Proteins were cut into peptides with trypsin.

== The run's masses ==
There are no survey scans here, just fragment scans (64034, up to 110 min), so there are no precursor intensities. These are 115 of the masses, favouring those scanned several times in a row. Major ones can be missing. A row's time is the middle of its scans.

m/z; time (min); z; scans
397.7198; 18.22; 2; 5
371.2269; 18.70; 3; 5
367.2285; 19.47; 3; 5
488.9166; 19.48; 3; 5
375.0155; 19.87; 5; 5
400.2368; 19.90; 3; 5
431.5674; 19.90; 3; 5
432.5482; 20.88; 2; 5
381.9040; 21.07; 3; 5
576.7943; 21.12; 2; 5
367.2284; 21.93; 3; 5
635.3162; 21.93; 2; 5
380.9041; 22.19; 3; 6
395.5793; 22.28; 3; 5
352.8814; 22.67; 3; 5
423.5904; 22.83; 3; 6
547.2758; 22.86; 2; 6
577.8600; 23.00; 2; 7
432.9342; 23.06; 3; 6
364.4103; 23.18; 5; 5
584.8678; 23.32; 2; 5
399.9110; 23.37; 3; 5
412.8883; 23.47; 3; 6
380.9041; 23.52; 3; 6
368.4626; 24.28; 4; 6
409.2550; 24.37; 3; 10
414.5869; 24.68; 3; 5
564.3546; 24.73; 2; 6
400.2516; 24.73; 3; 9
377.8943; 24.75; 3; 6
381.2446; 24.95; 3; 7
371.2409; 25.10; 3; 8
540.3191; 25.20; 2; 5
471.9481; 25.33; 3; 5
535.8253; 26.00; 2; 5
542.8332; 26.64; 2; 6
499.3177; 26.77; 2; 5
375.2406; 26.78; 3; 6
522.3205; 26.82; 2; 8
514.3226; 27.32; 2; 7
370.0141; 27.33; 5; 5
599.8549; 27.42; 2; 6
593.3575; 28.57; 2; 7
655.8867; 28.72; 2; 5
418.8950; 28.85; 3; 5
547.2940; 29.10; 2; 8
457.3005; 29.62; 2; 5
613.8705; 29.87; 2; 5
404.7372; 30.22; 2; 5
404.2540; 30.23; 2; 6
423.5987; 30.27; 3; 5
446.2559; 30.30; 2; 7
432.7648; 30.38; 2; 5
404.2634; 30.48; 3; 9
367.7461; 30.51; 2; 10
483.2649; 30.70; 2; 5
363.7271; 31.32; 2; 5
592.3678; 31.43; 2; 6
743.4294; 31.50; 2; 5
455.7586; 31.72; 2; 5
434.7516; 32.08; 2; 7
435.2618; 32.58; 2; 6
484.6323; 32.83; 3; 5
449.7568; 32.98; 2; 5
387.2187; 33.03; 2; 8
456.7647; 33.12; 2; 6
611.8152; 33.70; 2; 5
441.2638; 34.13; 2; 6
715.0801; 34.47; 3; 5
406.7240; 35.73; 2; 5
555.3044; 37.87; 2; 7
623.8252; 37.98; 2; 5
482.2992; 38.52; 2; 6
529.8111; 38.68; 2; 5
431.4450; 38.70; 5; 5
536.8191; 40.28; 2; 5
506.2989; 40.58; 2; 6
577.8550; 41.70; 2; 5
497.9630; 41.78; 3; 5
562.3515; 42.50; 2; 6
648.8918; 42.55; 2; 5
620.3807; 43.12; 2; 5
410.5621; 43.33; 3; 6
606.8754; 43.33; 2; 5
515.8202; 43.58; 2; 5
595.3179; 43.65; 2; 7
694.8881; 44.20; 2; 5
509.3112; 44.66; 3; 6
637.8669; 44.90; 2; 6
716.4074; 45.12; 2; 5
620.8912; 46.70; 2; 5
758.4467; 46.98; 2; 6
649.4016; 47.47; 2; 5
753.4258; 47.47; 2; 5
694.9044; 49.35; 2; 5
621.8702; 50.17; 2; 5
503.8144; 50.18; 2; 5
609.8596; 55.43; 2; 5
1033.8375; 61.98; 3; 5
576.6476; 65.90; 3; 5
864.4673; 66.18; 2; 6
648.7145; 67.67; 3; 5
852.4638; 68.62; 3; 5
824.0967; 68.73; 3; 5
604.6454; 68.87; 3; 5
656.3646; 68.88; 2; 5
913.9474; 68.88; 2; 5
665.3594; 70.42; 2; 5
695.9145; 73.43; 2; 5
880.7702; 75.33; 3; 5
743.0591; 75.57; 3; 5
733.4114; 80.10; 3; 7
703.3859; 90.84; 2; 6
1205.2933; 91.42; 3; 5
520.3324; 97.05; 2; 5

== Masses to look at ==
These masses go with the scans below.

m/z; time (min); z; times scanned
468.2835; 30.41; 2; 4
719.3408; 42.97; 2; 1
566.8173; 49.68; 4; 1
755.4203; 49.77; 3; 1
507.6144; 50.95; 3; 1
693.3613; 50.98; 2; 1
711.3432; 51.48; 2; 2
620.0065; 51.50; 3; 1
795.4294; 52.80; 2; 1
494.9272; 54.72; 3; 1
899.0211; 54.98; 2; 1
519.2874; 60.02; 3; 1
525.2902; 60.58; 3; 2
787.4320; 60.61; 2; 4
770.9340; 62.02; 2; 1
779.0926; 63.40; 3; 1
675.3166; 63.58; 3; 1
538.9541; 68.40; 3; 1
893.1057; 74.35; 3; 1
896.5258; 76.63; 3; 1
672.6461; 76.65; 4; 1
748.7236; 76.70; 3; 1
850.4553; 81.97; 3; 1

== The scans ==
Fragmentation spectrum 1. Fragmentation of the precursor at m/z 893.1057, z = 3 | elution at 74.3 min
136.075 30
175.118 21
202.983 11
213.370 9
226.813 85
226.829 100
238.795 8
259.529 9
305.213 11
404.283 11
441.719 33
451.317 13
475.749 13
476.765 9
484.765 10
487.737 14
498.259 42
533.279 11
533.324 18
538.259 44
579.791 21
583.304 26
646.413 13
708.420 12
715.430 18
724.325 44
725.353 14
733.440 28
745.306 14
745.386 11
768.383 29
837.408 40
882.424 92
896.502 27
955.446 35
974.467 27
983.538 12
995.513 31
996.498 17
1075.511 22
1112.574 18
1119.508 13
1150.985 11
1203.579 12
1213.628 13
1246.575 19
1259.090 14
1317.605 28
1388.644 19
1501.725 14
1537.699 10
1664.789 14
Peak labels: 136.075 Imm-Y, 175.118 y1, 305.213 intact tag, 487.737 y8²⁺, 533.324 b2, 538.259 y4, 646.413 b3, 715.430 b4-H2O, 724.325 y6, 733.440 b4, 837.408 y7, 896.502 b5, 974.467 y8, 983.538 b6, 1075.511 y9, 1112.574 b7, 1203.579 y10, 1213.628 b8, 1317.605 y11
Likeliest peptide: (+304.21)-LDLSYSETFNQTHLADAYER
Confidence: secure

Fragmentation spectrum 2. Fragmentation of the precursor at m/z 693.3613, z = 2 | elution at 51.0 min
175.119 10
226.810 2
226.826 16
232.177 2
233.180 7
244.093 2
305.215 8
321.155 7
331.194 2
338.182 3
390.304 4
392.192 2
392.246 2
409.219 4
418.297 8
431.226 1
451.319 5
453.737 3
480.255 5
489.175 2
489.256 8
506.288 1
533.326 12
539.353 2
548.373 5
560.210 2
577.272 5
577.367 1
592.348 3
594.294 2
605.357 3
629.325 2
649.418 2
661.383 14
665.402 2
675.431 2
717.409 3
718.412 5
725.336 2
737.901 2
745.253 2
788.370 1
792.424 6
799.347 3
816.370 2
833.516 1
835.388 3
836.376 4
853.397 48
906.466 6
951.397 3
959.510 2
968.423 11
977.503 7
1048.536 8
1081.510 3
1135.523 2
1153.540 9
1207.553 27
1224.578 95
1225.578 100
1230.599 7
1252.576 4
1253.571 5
Peak labels: 175.119 y1, 305.215 intact tag, 321.155 y2-NH3, 338.182 y2, 390.304 a1, 392.192 y3-NH3, 409.219 y3, 418.297 b1, 480.255 y4, 489.175 int(DQMN), 533.326 b2, 577.272 y5-NH3, 594.294 y5, 661.383 b3, 725.336 y6, 792.424 b4, 836.376 y7-NH3, 853.397 y7, 906.466 b5, 951.397 y8-NH3, 968.423 y8, 977.503 b6, 1048.536 b7
Likeliest peptide: (+304.21)-IDQMNAAYR
Confidence: secure

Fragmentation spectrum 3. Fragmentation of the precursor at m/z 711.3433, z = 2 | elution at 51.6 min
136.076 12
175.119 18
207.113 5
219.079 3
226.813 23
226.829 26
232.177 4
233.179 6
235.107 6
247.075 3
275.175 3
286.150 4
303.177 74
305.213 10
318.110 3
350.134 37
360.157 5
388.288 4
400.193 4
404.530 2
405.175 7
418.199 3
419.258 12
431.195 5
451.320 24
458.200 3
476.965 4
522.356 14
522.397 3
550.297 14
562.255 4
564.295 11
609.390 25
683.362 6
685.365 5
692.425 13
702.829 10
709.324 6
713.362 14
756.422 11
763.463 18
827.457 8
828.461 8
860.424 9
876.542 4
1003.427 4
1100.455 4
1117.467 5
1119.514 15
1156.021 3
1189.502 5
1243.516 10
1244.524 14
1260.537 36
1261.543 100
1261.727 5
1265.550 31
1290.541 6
Peak labels: 136.076 Imm-Y, 175.119 y1, 286.150 y3-NH3, 303.177 y3, 305.213 intact tag, 400.193 y4-H2O, 418.199 y4, 419.258 b1, 458.200 y5-NH3, 550.297 b2, 562.255 y6, 685.365 a3, 702.829 p-NH3²⁺, 709.324 y7, 713.362 b3, 860.424 b4, 1003.427 y9, 1119.514 b7
Likeliest peptide: (+304.21)-NMYFSGDGAR
Confidence: secure

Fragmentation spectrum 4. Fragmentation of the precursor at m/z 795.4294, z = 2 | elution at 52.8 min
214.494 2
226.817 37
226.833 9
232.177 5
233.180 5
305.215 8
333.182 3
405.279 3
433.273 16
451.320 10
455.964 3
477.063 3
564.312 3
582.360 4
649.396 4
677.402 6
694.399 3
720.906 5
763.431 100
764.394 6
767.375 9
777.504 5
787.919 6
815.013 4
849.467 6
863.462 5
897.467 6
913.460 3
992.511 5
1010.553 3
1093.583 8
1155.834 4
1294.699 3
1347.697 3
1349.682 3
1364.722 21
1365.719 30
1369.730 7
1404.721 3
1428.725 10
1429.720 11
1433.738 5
Peak labels: 305.215 intact tag, 405.279 a1, 433.273 b1, 451.320 y1, 564.312 b2, 649.396 a3, 677.402 b3, 763.431 p-CH4SO²⁺, 849.467 y5-CH4SO, 863.462 b5, 913.460 y5, 992.511 b6, 1093.583 y7-CH4SO
Likeliest peptide: (+304.21)-QMLGEEM(+15.99)K(+304.21)
Confidence: probable

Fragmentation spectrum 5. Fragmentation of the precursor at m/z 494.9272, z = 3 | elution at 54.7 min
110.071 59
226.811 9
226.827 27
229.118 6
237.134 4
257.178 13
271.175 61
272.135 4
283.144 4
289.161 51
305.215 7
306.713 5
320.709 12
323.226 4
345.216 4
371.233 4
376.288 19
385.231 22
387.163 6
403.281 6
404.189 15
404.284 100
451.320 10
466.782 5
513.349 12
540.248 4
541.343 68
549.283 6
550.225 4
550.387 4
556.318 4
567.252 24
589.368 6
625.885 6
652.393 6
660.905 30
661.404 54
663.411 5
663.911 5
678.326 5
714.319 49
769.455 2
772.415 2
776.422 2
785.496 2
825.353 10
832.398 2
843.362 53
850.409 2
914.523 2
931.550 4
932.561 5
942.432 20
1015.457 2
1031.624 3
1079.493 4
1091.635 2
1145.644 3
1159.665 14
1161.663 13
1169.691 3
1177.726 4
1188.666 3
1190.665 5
Peak labels: 110.071 Imm-H, 229.118 int(VE), 237.134 int(HV), 271.175 b2²⁺, 272.135 y3-NH3, 289.161 y3, 305.215 intact tag, 320.709 b3²⁺, 376.288 a1, 385.231 b4²⁺, 387.163 y4-NH3, 404.189 y4, 404.284 b1, 513.349 a2, 540.248 y9²⁺, 541.343 b2, 550.225 y5-NH3, 567.252 y5, 714.319 y6, 769.455 b4, 825.353 y7-H2O, 843.362 y7, 942.432 y8, 1079.493 y9
Likeliest peptide: (+304.21)-VHVEFYDGGR
Confidence: secure

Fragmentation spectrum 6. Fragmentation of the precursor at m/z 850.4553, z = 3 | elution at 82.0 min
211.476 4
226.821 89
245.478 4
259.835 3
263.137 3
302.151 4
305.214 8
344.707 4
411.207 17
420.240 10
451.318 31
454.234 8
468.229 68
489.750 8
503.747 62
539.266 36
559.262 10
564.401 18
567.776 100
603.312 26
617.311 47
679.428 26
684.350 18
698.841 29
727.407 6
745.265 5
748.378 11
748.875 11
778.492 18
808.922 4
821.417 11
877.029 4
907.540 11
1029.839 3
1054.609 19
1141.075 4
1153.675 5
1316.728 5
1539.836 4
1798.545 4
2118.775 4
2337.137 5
Peak labels: 263.137 int(VY), 305.214 intact tag, 411.207 b4²⁺, 420.240 b1, 451.318 y1, 468.229 b5²⁺, 503.747 b6²⁺, 539.266 b7²⁺, 559.262 b8-NH3²⁺, 564.401 y2, 567.776 b8²⁺, 617.311 b9²⁺, 679.428 y3, 684.350 b3, 698.841 b10²⁺, 748.378 b11²⁺, 748.875 b11²⁺ M+1, 778.492 y4, 907.540 y5, 1054.609 y6, 1153.675 y7, 1316.728 y8
Likeliest peptide: (+304.21)-N(+0.98)TYHNAAGVYVFEVDLK(+304.21)
Confidence: secure

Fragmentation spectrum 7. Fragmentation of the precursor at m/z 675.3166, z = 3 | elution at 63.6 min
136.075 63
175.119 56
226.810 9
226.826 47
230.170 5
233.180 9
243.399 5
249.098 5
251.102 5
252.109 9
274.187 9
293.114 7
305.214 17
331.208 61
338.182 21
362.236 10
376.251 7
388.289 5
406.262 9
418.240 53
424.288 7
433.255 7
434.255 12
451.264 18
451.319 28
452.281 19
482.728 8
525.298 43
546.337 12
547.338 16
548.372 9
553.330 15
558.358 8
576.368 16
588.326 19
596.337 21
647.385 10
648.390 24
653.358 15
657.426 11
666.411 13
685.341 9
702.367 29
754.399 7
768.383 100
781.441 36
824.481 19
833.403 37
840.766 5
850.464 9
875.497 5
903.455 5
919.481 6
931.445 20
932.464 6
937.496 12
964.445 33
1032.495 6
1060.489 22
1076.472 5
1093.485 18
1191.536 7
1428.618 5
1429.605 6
Peak labels: 136.075 Imm-Y, 175.119 y1, 252.109 int(NH), 293.114 int(YE), 305.214 intact tag, 338.182 y2, 362.236 b1, 433.255 y3-H2O, 451.264 y3, 482.728 y7²⁺, 525.298 b2, 588.326 y4, 596.337 b3, 653.358 b4, 685.341 y5-NH3, 702.367 y5, 768.383 b5, 833.403 y6, 903.455 a6, 931.445 b6, 964.445 y7, 1032.495 a7, 1060.489 b7, 1076.472 y8-NH3, 1093.485 y8, 1191.536 b8, 1428.618 y11
Likeliest peptide: (+304.21)-GYAGDYEMMNHLYR
Confidence: secure

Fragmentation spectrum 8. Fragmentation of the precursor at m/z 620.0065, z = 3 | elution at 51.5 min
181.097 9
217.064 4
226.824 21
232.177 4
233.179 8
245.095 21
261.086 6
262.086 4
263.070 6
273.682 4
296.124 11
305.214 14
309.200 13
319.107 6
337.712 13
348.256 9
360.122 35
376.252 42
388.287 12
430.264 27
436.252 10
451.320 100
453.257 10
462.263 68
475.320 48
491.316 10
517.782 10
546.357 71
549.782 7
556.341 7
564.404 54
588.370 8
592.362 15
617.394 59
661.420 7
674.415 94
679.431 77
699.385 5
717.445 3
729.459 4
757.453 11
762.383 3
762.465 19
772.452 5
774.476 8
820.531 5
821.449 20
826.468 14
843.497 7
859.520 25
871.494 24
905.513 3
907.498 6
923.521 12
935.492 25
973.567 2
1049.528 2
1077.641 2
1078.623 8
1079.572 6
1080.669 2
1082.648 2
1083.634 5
Peak labels: 245.095 int(PM(+15.99)), 262.086 int(M(+15.99)N), 263.070 int(M(+15.99)D), 305.214 intact tag, 319.107 int(GM(+15.99)N), 348.256 a1, 360.122 int(PM(+15.99)D), 376.252 b1, 430.264 y5-CH4SO²⁺, 451.320 y1, 453.257 y5-H2O²⁺, 462.263 y5²⁺, 475.320 b2, 546.357 b3, 564.404 y2, 617.394 b4, 661.420 y3-H2O, 674.415 b5, 679.431 y3, 757.453 b6-CH4SO, 762.465 y4-CH4SO, 821.449 b6, 826.468 y4, 859.520 y5-CH4SO, 871.494 b7-CH4SO, 905.513 y5-H2O, 907.498 a7, 923.521 y5, 935.492 b7, 973.567 y6-CH4SO
Likeliest peptide: (+304.21)-AVAAGM(+15.99)NPM(+15.99)DLK(+304.21)
Confidence: secure

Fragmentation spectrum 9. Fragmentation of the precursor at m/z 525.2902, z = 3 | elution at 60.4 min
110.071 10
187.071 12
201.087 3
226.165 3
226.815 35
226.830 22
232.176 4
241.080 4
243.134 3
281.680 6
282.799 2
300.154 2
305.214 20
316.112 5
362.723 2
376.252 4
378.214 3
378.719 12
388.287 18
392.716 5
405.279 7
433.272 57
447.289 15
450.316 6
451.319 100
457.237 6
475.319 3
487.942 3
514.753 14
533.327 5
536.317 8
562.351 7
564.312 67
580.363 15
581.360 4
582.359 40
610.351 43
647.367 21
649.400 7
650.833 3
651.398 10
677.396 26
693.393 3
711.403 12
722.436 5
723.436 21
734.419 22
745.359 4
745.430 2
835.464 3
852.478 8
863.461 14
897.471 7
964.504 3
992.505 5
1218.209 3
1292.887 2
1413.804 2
Compared with scan 4, the neutral mass is about 16.00 Da lighter. Shared peaks include scan 4's b1, b2, b3, b5, b6 and y1. Shifted by that mass: scan 4's y5 to 897.471.
Peak labels: 187.071 int(GE), 226.165 y1²⁺, 300.154 int(LGE), 305.214 intact tag, 316.112 int(GEE), 405.279 a1, 433.272 b1, 451.319 y1, 536.317 a2, 564.312 b2, 582.359 y2, 649.400 a3, 677.396 b3, 693.393 y3-H2O, 711.403 y3, 734.419 b4, 835.464 a5, 863.461 b5, 897.471 y5, 964.504 a6, 992.505 b6
Likeliest peptide: (+304.21)-QMLGEEMK(+304.21)
Confidence: secure

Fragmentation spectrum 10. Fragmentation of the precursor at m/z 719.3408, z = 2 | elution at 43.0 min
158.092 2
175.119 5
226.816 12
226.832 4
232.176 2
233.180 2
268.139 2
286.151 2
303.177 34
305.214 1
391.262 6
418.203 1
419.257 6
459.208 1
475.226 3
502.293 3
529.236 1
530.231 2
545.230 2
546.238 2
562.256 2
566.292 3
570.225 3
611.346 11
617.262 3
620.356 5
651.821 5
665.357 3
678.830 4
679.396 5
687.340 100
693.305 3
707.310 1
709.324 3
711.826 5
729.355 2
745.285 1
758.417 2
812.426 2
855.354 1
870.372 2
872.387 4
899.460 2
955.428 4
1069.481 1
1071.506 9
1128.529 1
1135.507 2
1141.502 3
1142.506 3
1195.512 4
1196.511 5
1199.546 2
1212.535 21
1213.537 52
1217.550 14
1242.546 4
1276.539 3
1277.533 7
Relative to scan 3, the neutral mass is about 15.99 Da heavier. The peaks in common include scan 3's b1, y1, y3, y4, y6 and y7. Moved by the same mass: scan 3's b2 to 566.292, b3 to 729.355, b7 to 1135.507.
Peak labels: 158.092 y1-NH3, 175.119 y1, 286.151 y3-NH3, 303.177 y3, 305.214 intact tag, 391.262 a1, 418.203 y4, 419.257 b1, 475.226 y5, 502.293 b2-CH4SO, 545.230 y6-NH3, 562.256 y6, 566.292 b2, 665.357 b3-CH4SO, 687.340 p-CH4SO²⁺, 709.324 y7, 729.355 b3, 812.426 b4-CH4SO, 855.354 y8-NH3, 872.387 y8, 899.460 b5-CH4SO, 955.428 y9-CH4SO, 1071.506 b7-CH4SO, 1128.529 b8-CH4SO, 1135.507 b7
Likeliest peptide: (+304.21)-NM(+15.99)YFSGDGAR
Confidence: secure

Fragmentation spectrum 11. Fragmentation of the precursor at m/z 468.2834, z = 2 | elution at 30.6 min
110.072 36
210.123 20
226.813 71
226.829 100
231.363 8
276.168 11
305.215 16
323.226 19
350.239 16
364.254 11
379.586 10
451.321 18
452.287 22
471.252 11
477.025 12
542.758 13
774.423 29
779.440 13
Peak labels: none made
Likeliest peptide: not identified

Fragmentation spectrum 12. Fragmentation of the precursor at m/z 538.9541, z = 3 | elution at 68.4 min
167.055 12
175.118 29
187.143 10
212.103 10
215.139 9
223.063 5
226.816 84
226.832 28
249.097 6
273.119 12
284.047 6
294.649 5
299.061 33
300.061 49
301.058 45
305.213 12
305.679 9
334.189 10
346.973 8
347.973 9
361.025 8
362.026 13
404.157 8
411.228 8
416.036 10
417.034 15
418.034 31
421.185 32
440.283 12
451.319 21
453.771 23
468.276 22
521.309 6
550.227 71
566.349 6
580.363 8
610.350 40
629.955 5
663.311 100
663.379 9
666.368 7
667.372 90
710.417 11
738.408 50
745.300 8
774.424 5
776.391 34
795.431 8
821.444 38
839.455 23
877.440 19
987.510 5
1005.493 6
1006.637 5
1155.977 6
Peak labels: 175.118 y1, 187.143 int(TL-CO), 215.139 int(TL), 273.119 y2-NH3, 305.213 intact tag, 404.157 y3-NH3, 421.185 y3, 440.283 a1, 468.276 b1, 550.227 y4, 610.350 b3, 663.311 y5, 667.372 b4, 710.417 a5, 738.408 b5, 776.391 y6, 821.444 b6-H2O, 839.455 b6, 877.440 y7, 1005.493 y9
Likeliest peptide: (+304.21)-YAAGATLIEMDR
Confidence: favoured
Runners-up: (+304.21)-YAAGATLLEMDR (outside chance)

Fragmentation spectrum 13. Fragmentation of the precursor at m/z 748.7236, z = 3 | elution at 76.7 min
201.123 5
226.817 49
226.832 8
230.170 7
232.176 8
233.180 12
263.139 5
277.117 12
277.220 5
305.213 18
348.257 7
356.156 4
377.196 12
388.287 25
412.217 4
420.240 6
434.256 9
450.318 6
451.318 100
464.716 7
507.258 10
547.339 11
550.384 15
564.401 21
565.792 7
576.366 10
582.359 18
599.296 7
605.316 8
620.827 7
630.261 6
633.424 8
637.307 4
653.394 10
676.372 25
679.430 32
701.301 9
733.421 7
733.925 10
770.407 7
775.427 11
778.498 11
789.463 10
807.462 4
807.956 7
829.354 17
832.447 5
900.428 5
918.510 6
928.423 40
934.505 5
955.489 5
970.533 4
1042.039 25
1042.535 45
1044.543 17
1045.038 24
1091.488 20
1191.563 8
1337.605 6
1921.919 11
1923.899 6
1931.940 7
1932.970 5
Against scan 6, this peptide measures about 305.20 Da lighter. The peaks in common include that scan's y1, y2, y3 and y4. Shifted by that mass, divided by the ion's charge: that scan's b9²⁺ to 464.716.
Peak labels: 305.213 intact tag, 451.318 y1, 464.716 b9²⁺, 564.401 y2, 630.261 b5, 679.430 y3, 701.301 b6, 778.498 y4, 807.956 y12²⁺, 829.354 b8, 900.428 a9, 928.423 b9, 1091.488 b10
Likeliest peptide: NTYHNAAGVYVFEVDLK(+304.21)
Confidence: secure

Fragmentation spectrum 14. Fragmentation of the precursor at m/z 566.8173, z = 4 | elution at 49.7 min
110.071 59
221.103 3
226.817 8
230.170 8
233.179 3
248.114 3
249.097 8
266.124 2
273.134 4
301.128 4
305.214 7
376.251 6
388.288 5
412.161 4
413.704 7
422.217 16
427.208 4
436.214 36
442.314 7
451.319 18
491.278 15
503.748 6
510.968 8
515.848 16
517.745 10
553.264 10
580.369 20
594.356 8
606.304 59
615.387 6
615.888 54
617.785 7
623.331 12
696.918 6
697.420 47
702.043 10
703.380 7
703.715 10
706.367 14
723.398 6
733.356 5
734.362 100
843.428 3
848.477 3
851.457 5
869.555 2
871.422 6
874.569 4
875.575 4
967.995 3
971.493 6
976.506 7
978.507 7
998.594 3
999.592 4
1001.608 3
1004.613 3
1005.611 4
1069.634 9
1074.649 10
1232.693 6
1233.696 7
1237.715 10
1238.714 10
Peak labels: 110.071 Imm-H, 266.124 int(QH), 273.134 int(HY-CO), 301.128 int(HY), 305.214 intact tag, 376.251 b1, 427.208 b5-H2O²⁺, 436.214 b5²⁺, 442.314 y2²⁺, 451.319 y1, 491.278 b2, 510.968 y7³⁺, 515.848 y3²⁺, 517.745 b6²⁺, 553.264 b7²⁺, 580.369 y4²⁺, 606.304 b3, 615.888 y5²⁺, 617.785 b8²⁺, 697.420 y6²⁺, 706.367 a4, 734.362 b4, 843.428 a5, 871.422 b5
Likeliest peptide: (+304.21)-ADDQHYAEFK(+304.21)K(+304.21)
Confidence: secure

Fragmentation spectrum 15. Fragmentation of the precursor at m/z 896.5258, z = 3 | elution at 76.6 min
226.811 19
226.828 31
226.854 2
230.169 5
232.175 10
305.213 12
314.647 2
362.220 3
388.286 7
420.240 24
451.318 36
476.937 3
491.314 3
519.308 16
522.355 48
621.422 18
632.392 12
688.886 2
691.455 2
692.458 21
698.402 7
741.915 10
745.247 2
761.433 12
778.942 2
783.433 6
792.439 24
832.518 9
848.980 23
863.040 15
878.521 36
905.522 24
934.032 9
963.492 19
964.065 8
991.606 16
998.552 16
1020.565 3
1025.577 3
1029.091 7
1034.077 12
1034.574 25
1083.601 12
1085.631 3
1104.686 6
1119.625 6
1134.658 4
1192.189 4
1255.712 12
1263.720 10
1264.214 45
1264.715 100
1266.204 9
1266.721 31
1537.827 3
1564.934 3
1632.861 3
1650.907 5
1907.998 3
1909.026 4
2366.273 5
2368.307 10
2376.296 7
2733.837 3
Peak labels: 305.213 intact tag, 420.240 b1, 451.318 y1, 491.314 a2, 519.308 b2, 522.355 y2, 621.422 y3, 632.392 b3, 692.458 y4, 698.402 b7²⁺, 741.915 b8²⁺, 761.433 b4, 783.433 b9-H2O²⁺, 792.439 b9²⁺, 848.980 b10²⁺, 863.040 y11²⁺, 878.521 y6, 905.522 b11²⁺, 934.032 b12²⁺, 963.492 b6, 964.065 y13²⁺, 991.606 y7, 998.552 b13²⁺, 1034.077 b14²⁺, 1034.574 b14²⁺ M+1, 1083.601 b15²⁺, 1104.686 y8, 1134.658 y16²⁺
Likeliest peptide: (+304.21)-DVIESDK(+304.21)STLLGEAVAK(+304.21)
Confidence: secure

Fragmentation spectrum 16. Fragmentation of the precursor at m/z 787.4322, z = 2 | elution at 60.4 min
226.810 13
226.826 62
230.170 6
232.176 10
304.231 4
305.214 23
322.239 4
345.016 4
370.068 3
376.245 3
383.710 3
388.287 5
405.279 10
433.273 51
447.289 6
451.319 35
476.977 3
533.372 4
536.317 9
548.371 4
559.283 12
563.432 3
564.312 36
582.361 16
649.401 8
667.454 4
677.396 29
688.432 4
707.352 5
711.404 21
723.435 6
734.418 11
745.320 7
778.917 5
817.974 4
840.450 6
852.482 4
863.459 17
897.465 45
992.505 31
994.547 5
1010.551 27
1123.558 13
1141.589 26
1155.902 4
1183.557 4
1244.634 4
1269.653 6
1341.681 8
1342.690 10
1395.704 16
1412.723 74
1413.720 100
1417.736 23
The same neutral mass as scan 9, at another charge and at about the same time. The peaks in common include scan 9's b3, b4, b5, b6, y1, y2, y3 and y5.
Peak labels: 305.214 intact tag, 405.279 a1, 433.273 b1, 451.319 y1, 536.317 a2, 564.312 b2, 582.361 y2, 649.401 a3, 677.396 b3, 711.404 y3, 734.418 b4, 778.917 p-NH3²⁺, 840.450 y4, 863.459 b5, 897.465 y5, 992.505 b6, 1010.551 y6, 1141.589 y7
Likeliest peptide: (+304.21)-QMLGEEMK(+304.21)
Confidence: secure

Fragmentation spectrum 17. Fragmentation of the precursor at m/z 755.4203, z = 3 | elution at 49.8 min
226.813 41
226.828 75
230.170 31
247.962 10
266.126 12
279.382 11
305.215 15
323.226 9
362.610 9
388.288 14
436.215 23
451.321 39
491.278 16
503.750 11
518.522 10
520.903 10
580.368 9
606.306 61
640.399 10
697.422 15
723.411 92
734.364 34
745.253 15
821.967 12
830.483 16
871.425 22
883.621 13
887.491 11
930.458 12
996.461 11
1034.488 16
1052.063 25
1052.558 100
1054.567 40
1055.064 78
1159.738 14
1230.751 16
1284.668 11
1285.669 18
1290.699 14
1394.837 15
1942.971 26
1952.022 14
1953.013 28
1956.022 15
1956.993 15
The same neutral mass as scan 14, in a different charge state and at about the same time. The peaks in common include that scan's b2, b3, b4, b5, b5²⁺, y1, y4²⁺ and y6²⁺.
Peak labels: 305.215 intact tag, 436.215 b5²⁺, 451.321 y1, 491.278 b2, 580.368 y4²⁺, 606.306 b3, 697.422 y6²⁺, 734.364 b4, 871.425 b5, 883.621 y2, 887.491 y9²⁺, 1034.488 b6, 1159.738 y4
Likeliest peptide: (+304.21)-ADDQHYAEFK(+304.21)K(+304.21)
Confidence: secure

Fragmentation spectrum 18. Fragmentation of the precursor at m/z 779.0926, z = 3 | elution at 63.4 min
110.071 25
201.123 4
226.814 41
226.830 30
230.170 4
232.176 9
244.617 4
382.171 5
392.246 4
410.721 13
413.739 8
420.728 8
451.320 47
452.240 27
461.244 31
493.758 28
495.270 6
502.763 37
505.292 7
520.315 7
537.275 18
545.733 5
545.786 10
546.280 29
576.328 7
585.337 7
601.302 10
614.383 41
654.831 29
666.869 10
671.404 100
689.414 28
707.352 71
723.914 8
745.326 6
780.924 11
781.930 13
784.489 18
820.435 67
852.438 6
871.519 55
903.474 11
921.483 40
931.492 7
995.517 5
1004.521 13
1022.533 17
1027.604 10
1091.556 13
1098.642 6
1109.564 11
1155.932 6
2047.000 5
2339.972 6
Peak labels: 201.123 int(SL), 451.320 y1, 505.292 b2, 614.383 y2, 671.404 y3, 707.352 b4, 784.489 y4, 820.435 b5, 871.519 y5, 903.474 b6-H2O, 921.483 b6, 1004.521 b7-H2O, 1022.533 b7, 1027.604 y7, 1091.556 b8-H2O, 1098.642 y8, 1109.564 b8
Likeliest peptide: (+304.21)-AESDITTSQAGVSLGYK(+304.21)
Confidence: secure

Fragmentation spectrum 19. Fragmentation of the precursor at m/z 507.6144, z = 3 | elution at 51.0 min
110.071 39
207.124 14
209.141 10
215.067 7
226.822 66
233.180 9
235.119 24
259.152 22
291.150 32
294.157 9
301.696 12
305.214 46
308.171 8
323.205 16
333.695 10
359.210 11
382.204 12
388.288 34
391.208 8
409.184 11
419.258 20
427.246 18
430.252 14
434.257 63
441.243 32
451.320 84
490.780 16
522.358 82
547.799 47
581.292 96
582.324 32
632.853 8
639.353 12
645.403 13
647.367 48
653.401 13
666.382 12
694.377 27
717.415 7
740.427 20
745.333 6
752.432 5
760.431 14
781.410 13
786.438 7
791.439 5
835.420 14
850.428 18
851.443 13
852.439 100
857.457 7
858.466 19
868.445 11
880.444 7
Peak labels: 305.214 intact tag, 434.257 b1, 451.320 y1, 522.358 y2, 581.292 b2, 653.401 y3, 666.382 a3, 694.377 b3, 717.415 b4-CH4SO, 740.427 y4, 781.410 b4, 850.428 b5-H2O, 868.445 b5
Likeliest peptide: (+304.21)-EM(+15.99)ISSMAK(+304.21)
Confidence: secure

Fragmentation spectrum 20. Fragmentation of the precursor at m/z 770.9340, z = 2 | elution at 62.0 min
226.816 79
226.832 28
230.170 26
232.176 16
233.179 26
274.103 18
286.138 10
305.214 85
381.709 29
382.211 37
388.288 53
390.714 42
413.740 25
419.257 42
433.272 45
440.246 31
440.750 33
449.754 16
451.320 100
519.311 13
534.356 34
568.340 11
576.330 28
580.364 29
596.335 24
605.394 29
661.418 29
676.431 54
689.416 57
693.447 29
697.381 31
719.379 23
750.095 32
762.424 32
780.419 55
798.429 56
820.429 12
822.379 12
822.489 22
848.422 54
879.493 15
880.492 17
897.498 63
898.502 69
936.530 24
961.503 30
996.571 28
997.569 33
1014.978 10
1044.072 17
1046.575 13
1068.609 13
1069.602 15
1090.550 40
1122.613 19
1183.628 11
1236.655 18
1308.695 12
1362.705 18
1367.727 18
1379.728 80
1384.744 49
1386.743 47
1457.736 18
Peak labels: 305.214 intact tag, 419.257 b1, 451.320 y1, 580.364 y2, 693.447 y3, 719.379 b3, 762.424 p-NH3²⁺, 820.429 a4, 822.489 y4, 848.422 b4, 936.530 y5, 961.503 b5, 1090.550 b6, 1122.613 y6
Likeliest peptide: (+304.21)-NWNELEK(+304.21)
Confidence: secure

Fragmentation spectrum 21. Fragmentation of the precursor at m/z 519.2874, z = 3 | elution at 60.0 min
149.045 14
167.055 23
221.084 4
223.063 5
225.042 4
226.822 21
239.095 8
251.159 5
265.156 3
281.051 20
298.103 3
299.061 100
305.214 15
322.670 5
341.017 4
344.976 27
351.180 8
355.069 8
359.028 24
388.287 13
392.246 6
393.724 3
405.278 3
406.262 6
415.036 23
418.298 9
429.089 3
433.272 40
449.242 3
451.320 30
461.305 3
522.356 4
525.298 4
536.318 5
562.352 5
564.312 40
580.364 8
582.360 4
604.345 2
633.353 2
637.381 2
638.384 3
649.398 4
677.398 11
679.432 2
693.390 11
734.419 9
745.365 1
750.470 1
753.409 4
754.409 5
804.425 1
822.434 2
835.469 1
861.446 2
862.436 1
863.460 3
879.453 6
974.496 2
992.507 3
Compared with scan 9, the neutral mass is about 18.01 Da lighter. The peaks in common include scan 9's b1, b2, b3, b4, b5, y1 and y2. Shifted by that mass: that scan's b6 to 974.496, y3 to 693.390, y5 to 879.453.
Peak labels: 298.103 int(GEE(-18.01)), 305.214 intact tag, 405.278 a1, 433.272 b1, 451.320 y1, 536.318 a2, 564.312 b2, 582.360 y2, 649.398 a3, 677.398 b3, 693.390 y3, 734.419 b4, 804.425 y4-H2O, 822.434 y4, 835.469 a5, 861.446 y5-H2O, 862.436 y5-NH3, 863.460 b5, 879.453 y5, 974.496 b6
Likeliest peptide: (+304.21)-QMLGEE(-18.01)MK(+304.21)
Confidence: probable
Runners-up: (+304.21)-QMLGE(-18.01)EMK(+304.21) (outside chance)

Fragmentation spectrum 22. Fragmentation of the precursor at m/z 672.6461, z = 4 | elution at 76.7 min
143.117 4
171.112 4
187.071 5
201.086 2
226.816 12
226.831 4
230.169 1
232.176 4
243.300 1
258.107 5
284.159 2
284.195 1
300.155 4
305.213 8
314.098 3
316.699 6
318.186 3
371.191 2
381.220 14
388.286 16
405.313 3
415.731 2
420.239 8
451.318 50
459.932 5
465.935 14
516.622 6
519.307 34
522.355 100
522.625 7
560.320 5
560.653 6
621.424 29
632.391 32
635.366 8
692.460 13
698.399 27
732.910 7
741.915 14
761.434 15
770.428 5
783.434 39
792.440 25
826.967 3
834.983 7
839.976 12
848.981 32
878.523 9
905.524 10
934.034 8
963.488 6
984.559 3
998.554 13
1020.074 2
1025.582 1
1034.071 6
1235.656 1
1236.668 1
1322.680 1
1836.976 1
Same neutral mass as scan 15, in a different charge state and at about the same time. The peaks in common include scan 15's b12²⁺, b13²⁺, b14²⁺, y1, y2, y3, y4 and y6.
Peak labels: 143.117 int(LG-CO), 171.112 int(LG), 187.071 int(GE), 201.086 int(EA), 258.107 int(GEA), 284.195 int(LLG), 300.155 int(LGE), 305.213 intact tag, 371.191 int(LGEA), 420.239 b1, 451.318 y1, 519.307 b2, 522.355 y2, 621.424 y3, 632.391 b3, 635.366 int(SDK(+304.21)), 692.460 y4, 698.399 b7²⁺, 732.910 b8-H2O²⁺, 741.915 b8²⁺, 761.434 b4, 783.434 b9-H2O²⁺, 792.440 b9²⁺, 839.976 b10-H2O²⁺, 848.981 b10²⁺, 878.523 y6, 905.524 b11²⁺, 934.034 b12²⁺, 963.488 b6, 998.554 b13²⁺, 1020.074 y14-NH3²⁺, 1034.071 b14²⁺
Likeliest peptide: (+304.21)-DVIESDK(+304.21)STLLGEAVAK(+304.21)
Confidence: secure

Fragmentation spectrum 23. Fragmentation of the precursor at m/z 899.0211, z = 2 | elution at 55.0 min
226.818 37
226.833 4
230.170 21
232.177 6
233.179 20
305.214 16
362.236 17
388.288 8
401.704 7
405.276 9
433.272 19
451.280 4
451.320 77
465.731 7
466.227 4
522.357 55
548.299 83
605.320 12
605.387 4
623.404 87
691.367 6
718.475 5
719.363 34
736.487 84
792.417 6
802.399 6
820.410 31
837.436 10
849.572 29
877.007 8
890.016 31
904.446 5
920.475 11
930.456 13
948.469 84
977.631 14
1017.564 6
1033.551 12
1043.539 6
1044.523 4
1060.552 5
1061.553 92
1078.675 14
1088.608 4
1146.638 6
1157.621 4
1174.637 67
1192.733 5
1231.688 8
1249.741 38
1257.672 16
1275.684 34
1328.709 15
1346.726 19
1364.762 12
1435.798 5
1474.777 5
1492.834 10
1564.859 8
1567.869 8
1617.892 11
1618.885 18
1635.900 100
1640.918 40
Peak labels: 305.214 intact tag, 362.236 b1, 405.276 a2, 433.272 b2, 451.320 y1, 522.357 y2, 548.299 b3, 605.320 b4, 623.404 y3, 691.367 a5, 718.475 y4-H2O, 719.363 b5, 736.487 y4, 792.417 a6, 802.399 b6-H2O, 820.410 b6, 849.572 y5, 890.016 p-H2O²⁺, 920.475 a7, 930.456 b7-H2O, 948.469 b7, 977.631 y6, 1033.551 a8, 1043.539 b8-H2O, 1044.523 b8-NH3, 1061.553 b8, 1078.675 y7, 1146.638 a9, 1174.637 b9, 1249.741 y9, 1257.672 b10-H2O, 1275.684 b10, 1328.709 b11-H2O, 1346.726 b11, 1364.762 y10, 1435.798 y11
Likeliest peptide: (+304.21)-GADGNTQILTAK(+304.21)
Confidence: secure

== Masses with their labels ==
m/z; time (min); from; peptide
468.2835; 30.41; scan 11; unknown
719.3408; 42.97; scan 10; (+304.21)-NM(+15.99)YFSGDGAR
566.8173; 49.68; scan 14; (+304.21)-ADDQHYAEFK(+304.21)K(+304.21)
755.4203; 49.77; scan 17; (+304.21)-ADDQHYAEFK(+304.21)K(+304.21)
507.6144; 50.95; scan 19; (+304.21)-EM(+15.99)ISSMAK(+304.21)
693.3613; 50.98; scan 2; (+304.21)-IDQMNAAYR
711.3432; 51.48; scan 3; (+304.21)-NMYFSGDGAR
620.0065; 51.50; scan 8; (+304.21)-AVAAGM(+15.99)NPM(+15.99)DLK(+304.21)
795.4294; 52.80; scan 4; (+304.21)-QMLGEEM(+15.99)K(+304.21)
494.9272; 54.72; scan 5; (+304.21)-VHVEFYDGGR
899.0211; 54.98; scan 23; (+304.21)-GADGNTQILTAK(+304.21)
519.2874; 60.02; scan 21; (+304.21)-QMLGEE(-18.01)MK(+304.21) (site uncertain)
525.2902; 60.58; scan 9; (+304.21)-QMLGEEMK(+304.21)
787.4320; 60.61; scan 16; (+304.21)-QMLGEEMK(+304.21)
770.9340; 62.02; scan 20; (+304.21)-NWNELEK(+304.21)
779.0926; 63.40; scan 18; (+304.21)-AESDITTSQAGVSLGYK(+304.21)
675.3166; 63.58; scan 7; (+304.21)-GYAGDYEMMNHLYR
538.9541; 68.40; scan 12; (+304.21)-YAAGATLIEMDR (I or L uncertain)
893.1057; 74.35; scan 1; (+304.21)-LDLSYSETFNQTHLADAYER
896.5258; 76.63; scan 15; (+304.21)-DVIESDK(+304.21)STLLGEAVAK(+304.21)
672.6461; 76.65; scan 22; (+304.21)-DVIESDK(+304.21)STLLGEAVAK(+304.21)
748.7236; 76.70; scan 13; NTYHNAAGVYVFEVDLK(+304.21)
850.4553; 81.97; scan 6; (+304.21)-N(+0.98)TYHNAAGVYVFEVDLK(+304.21)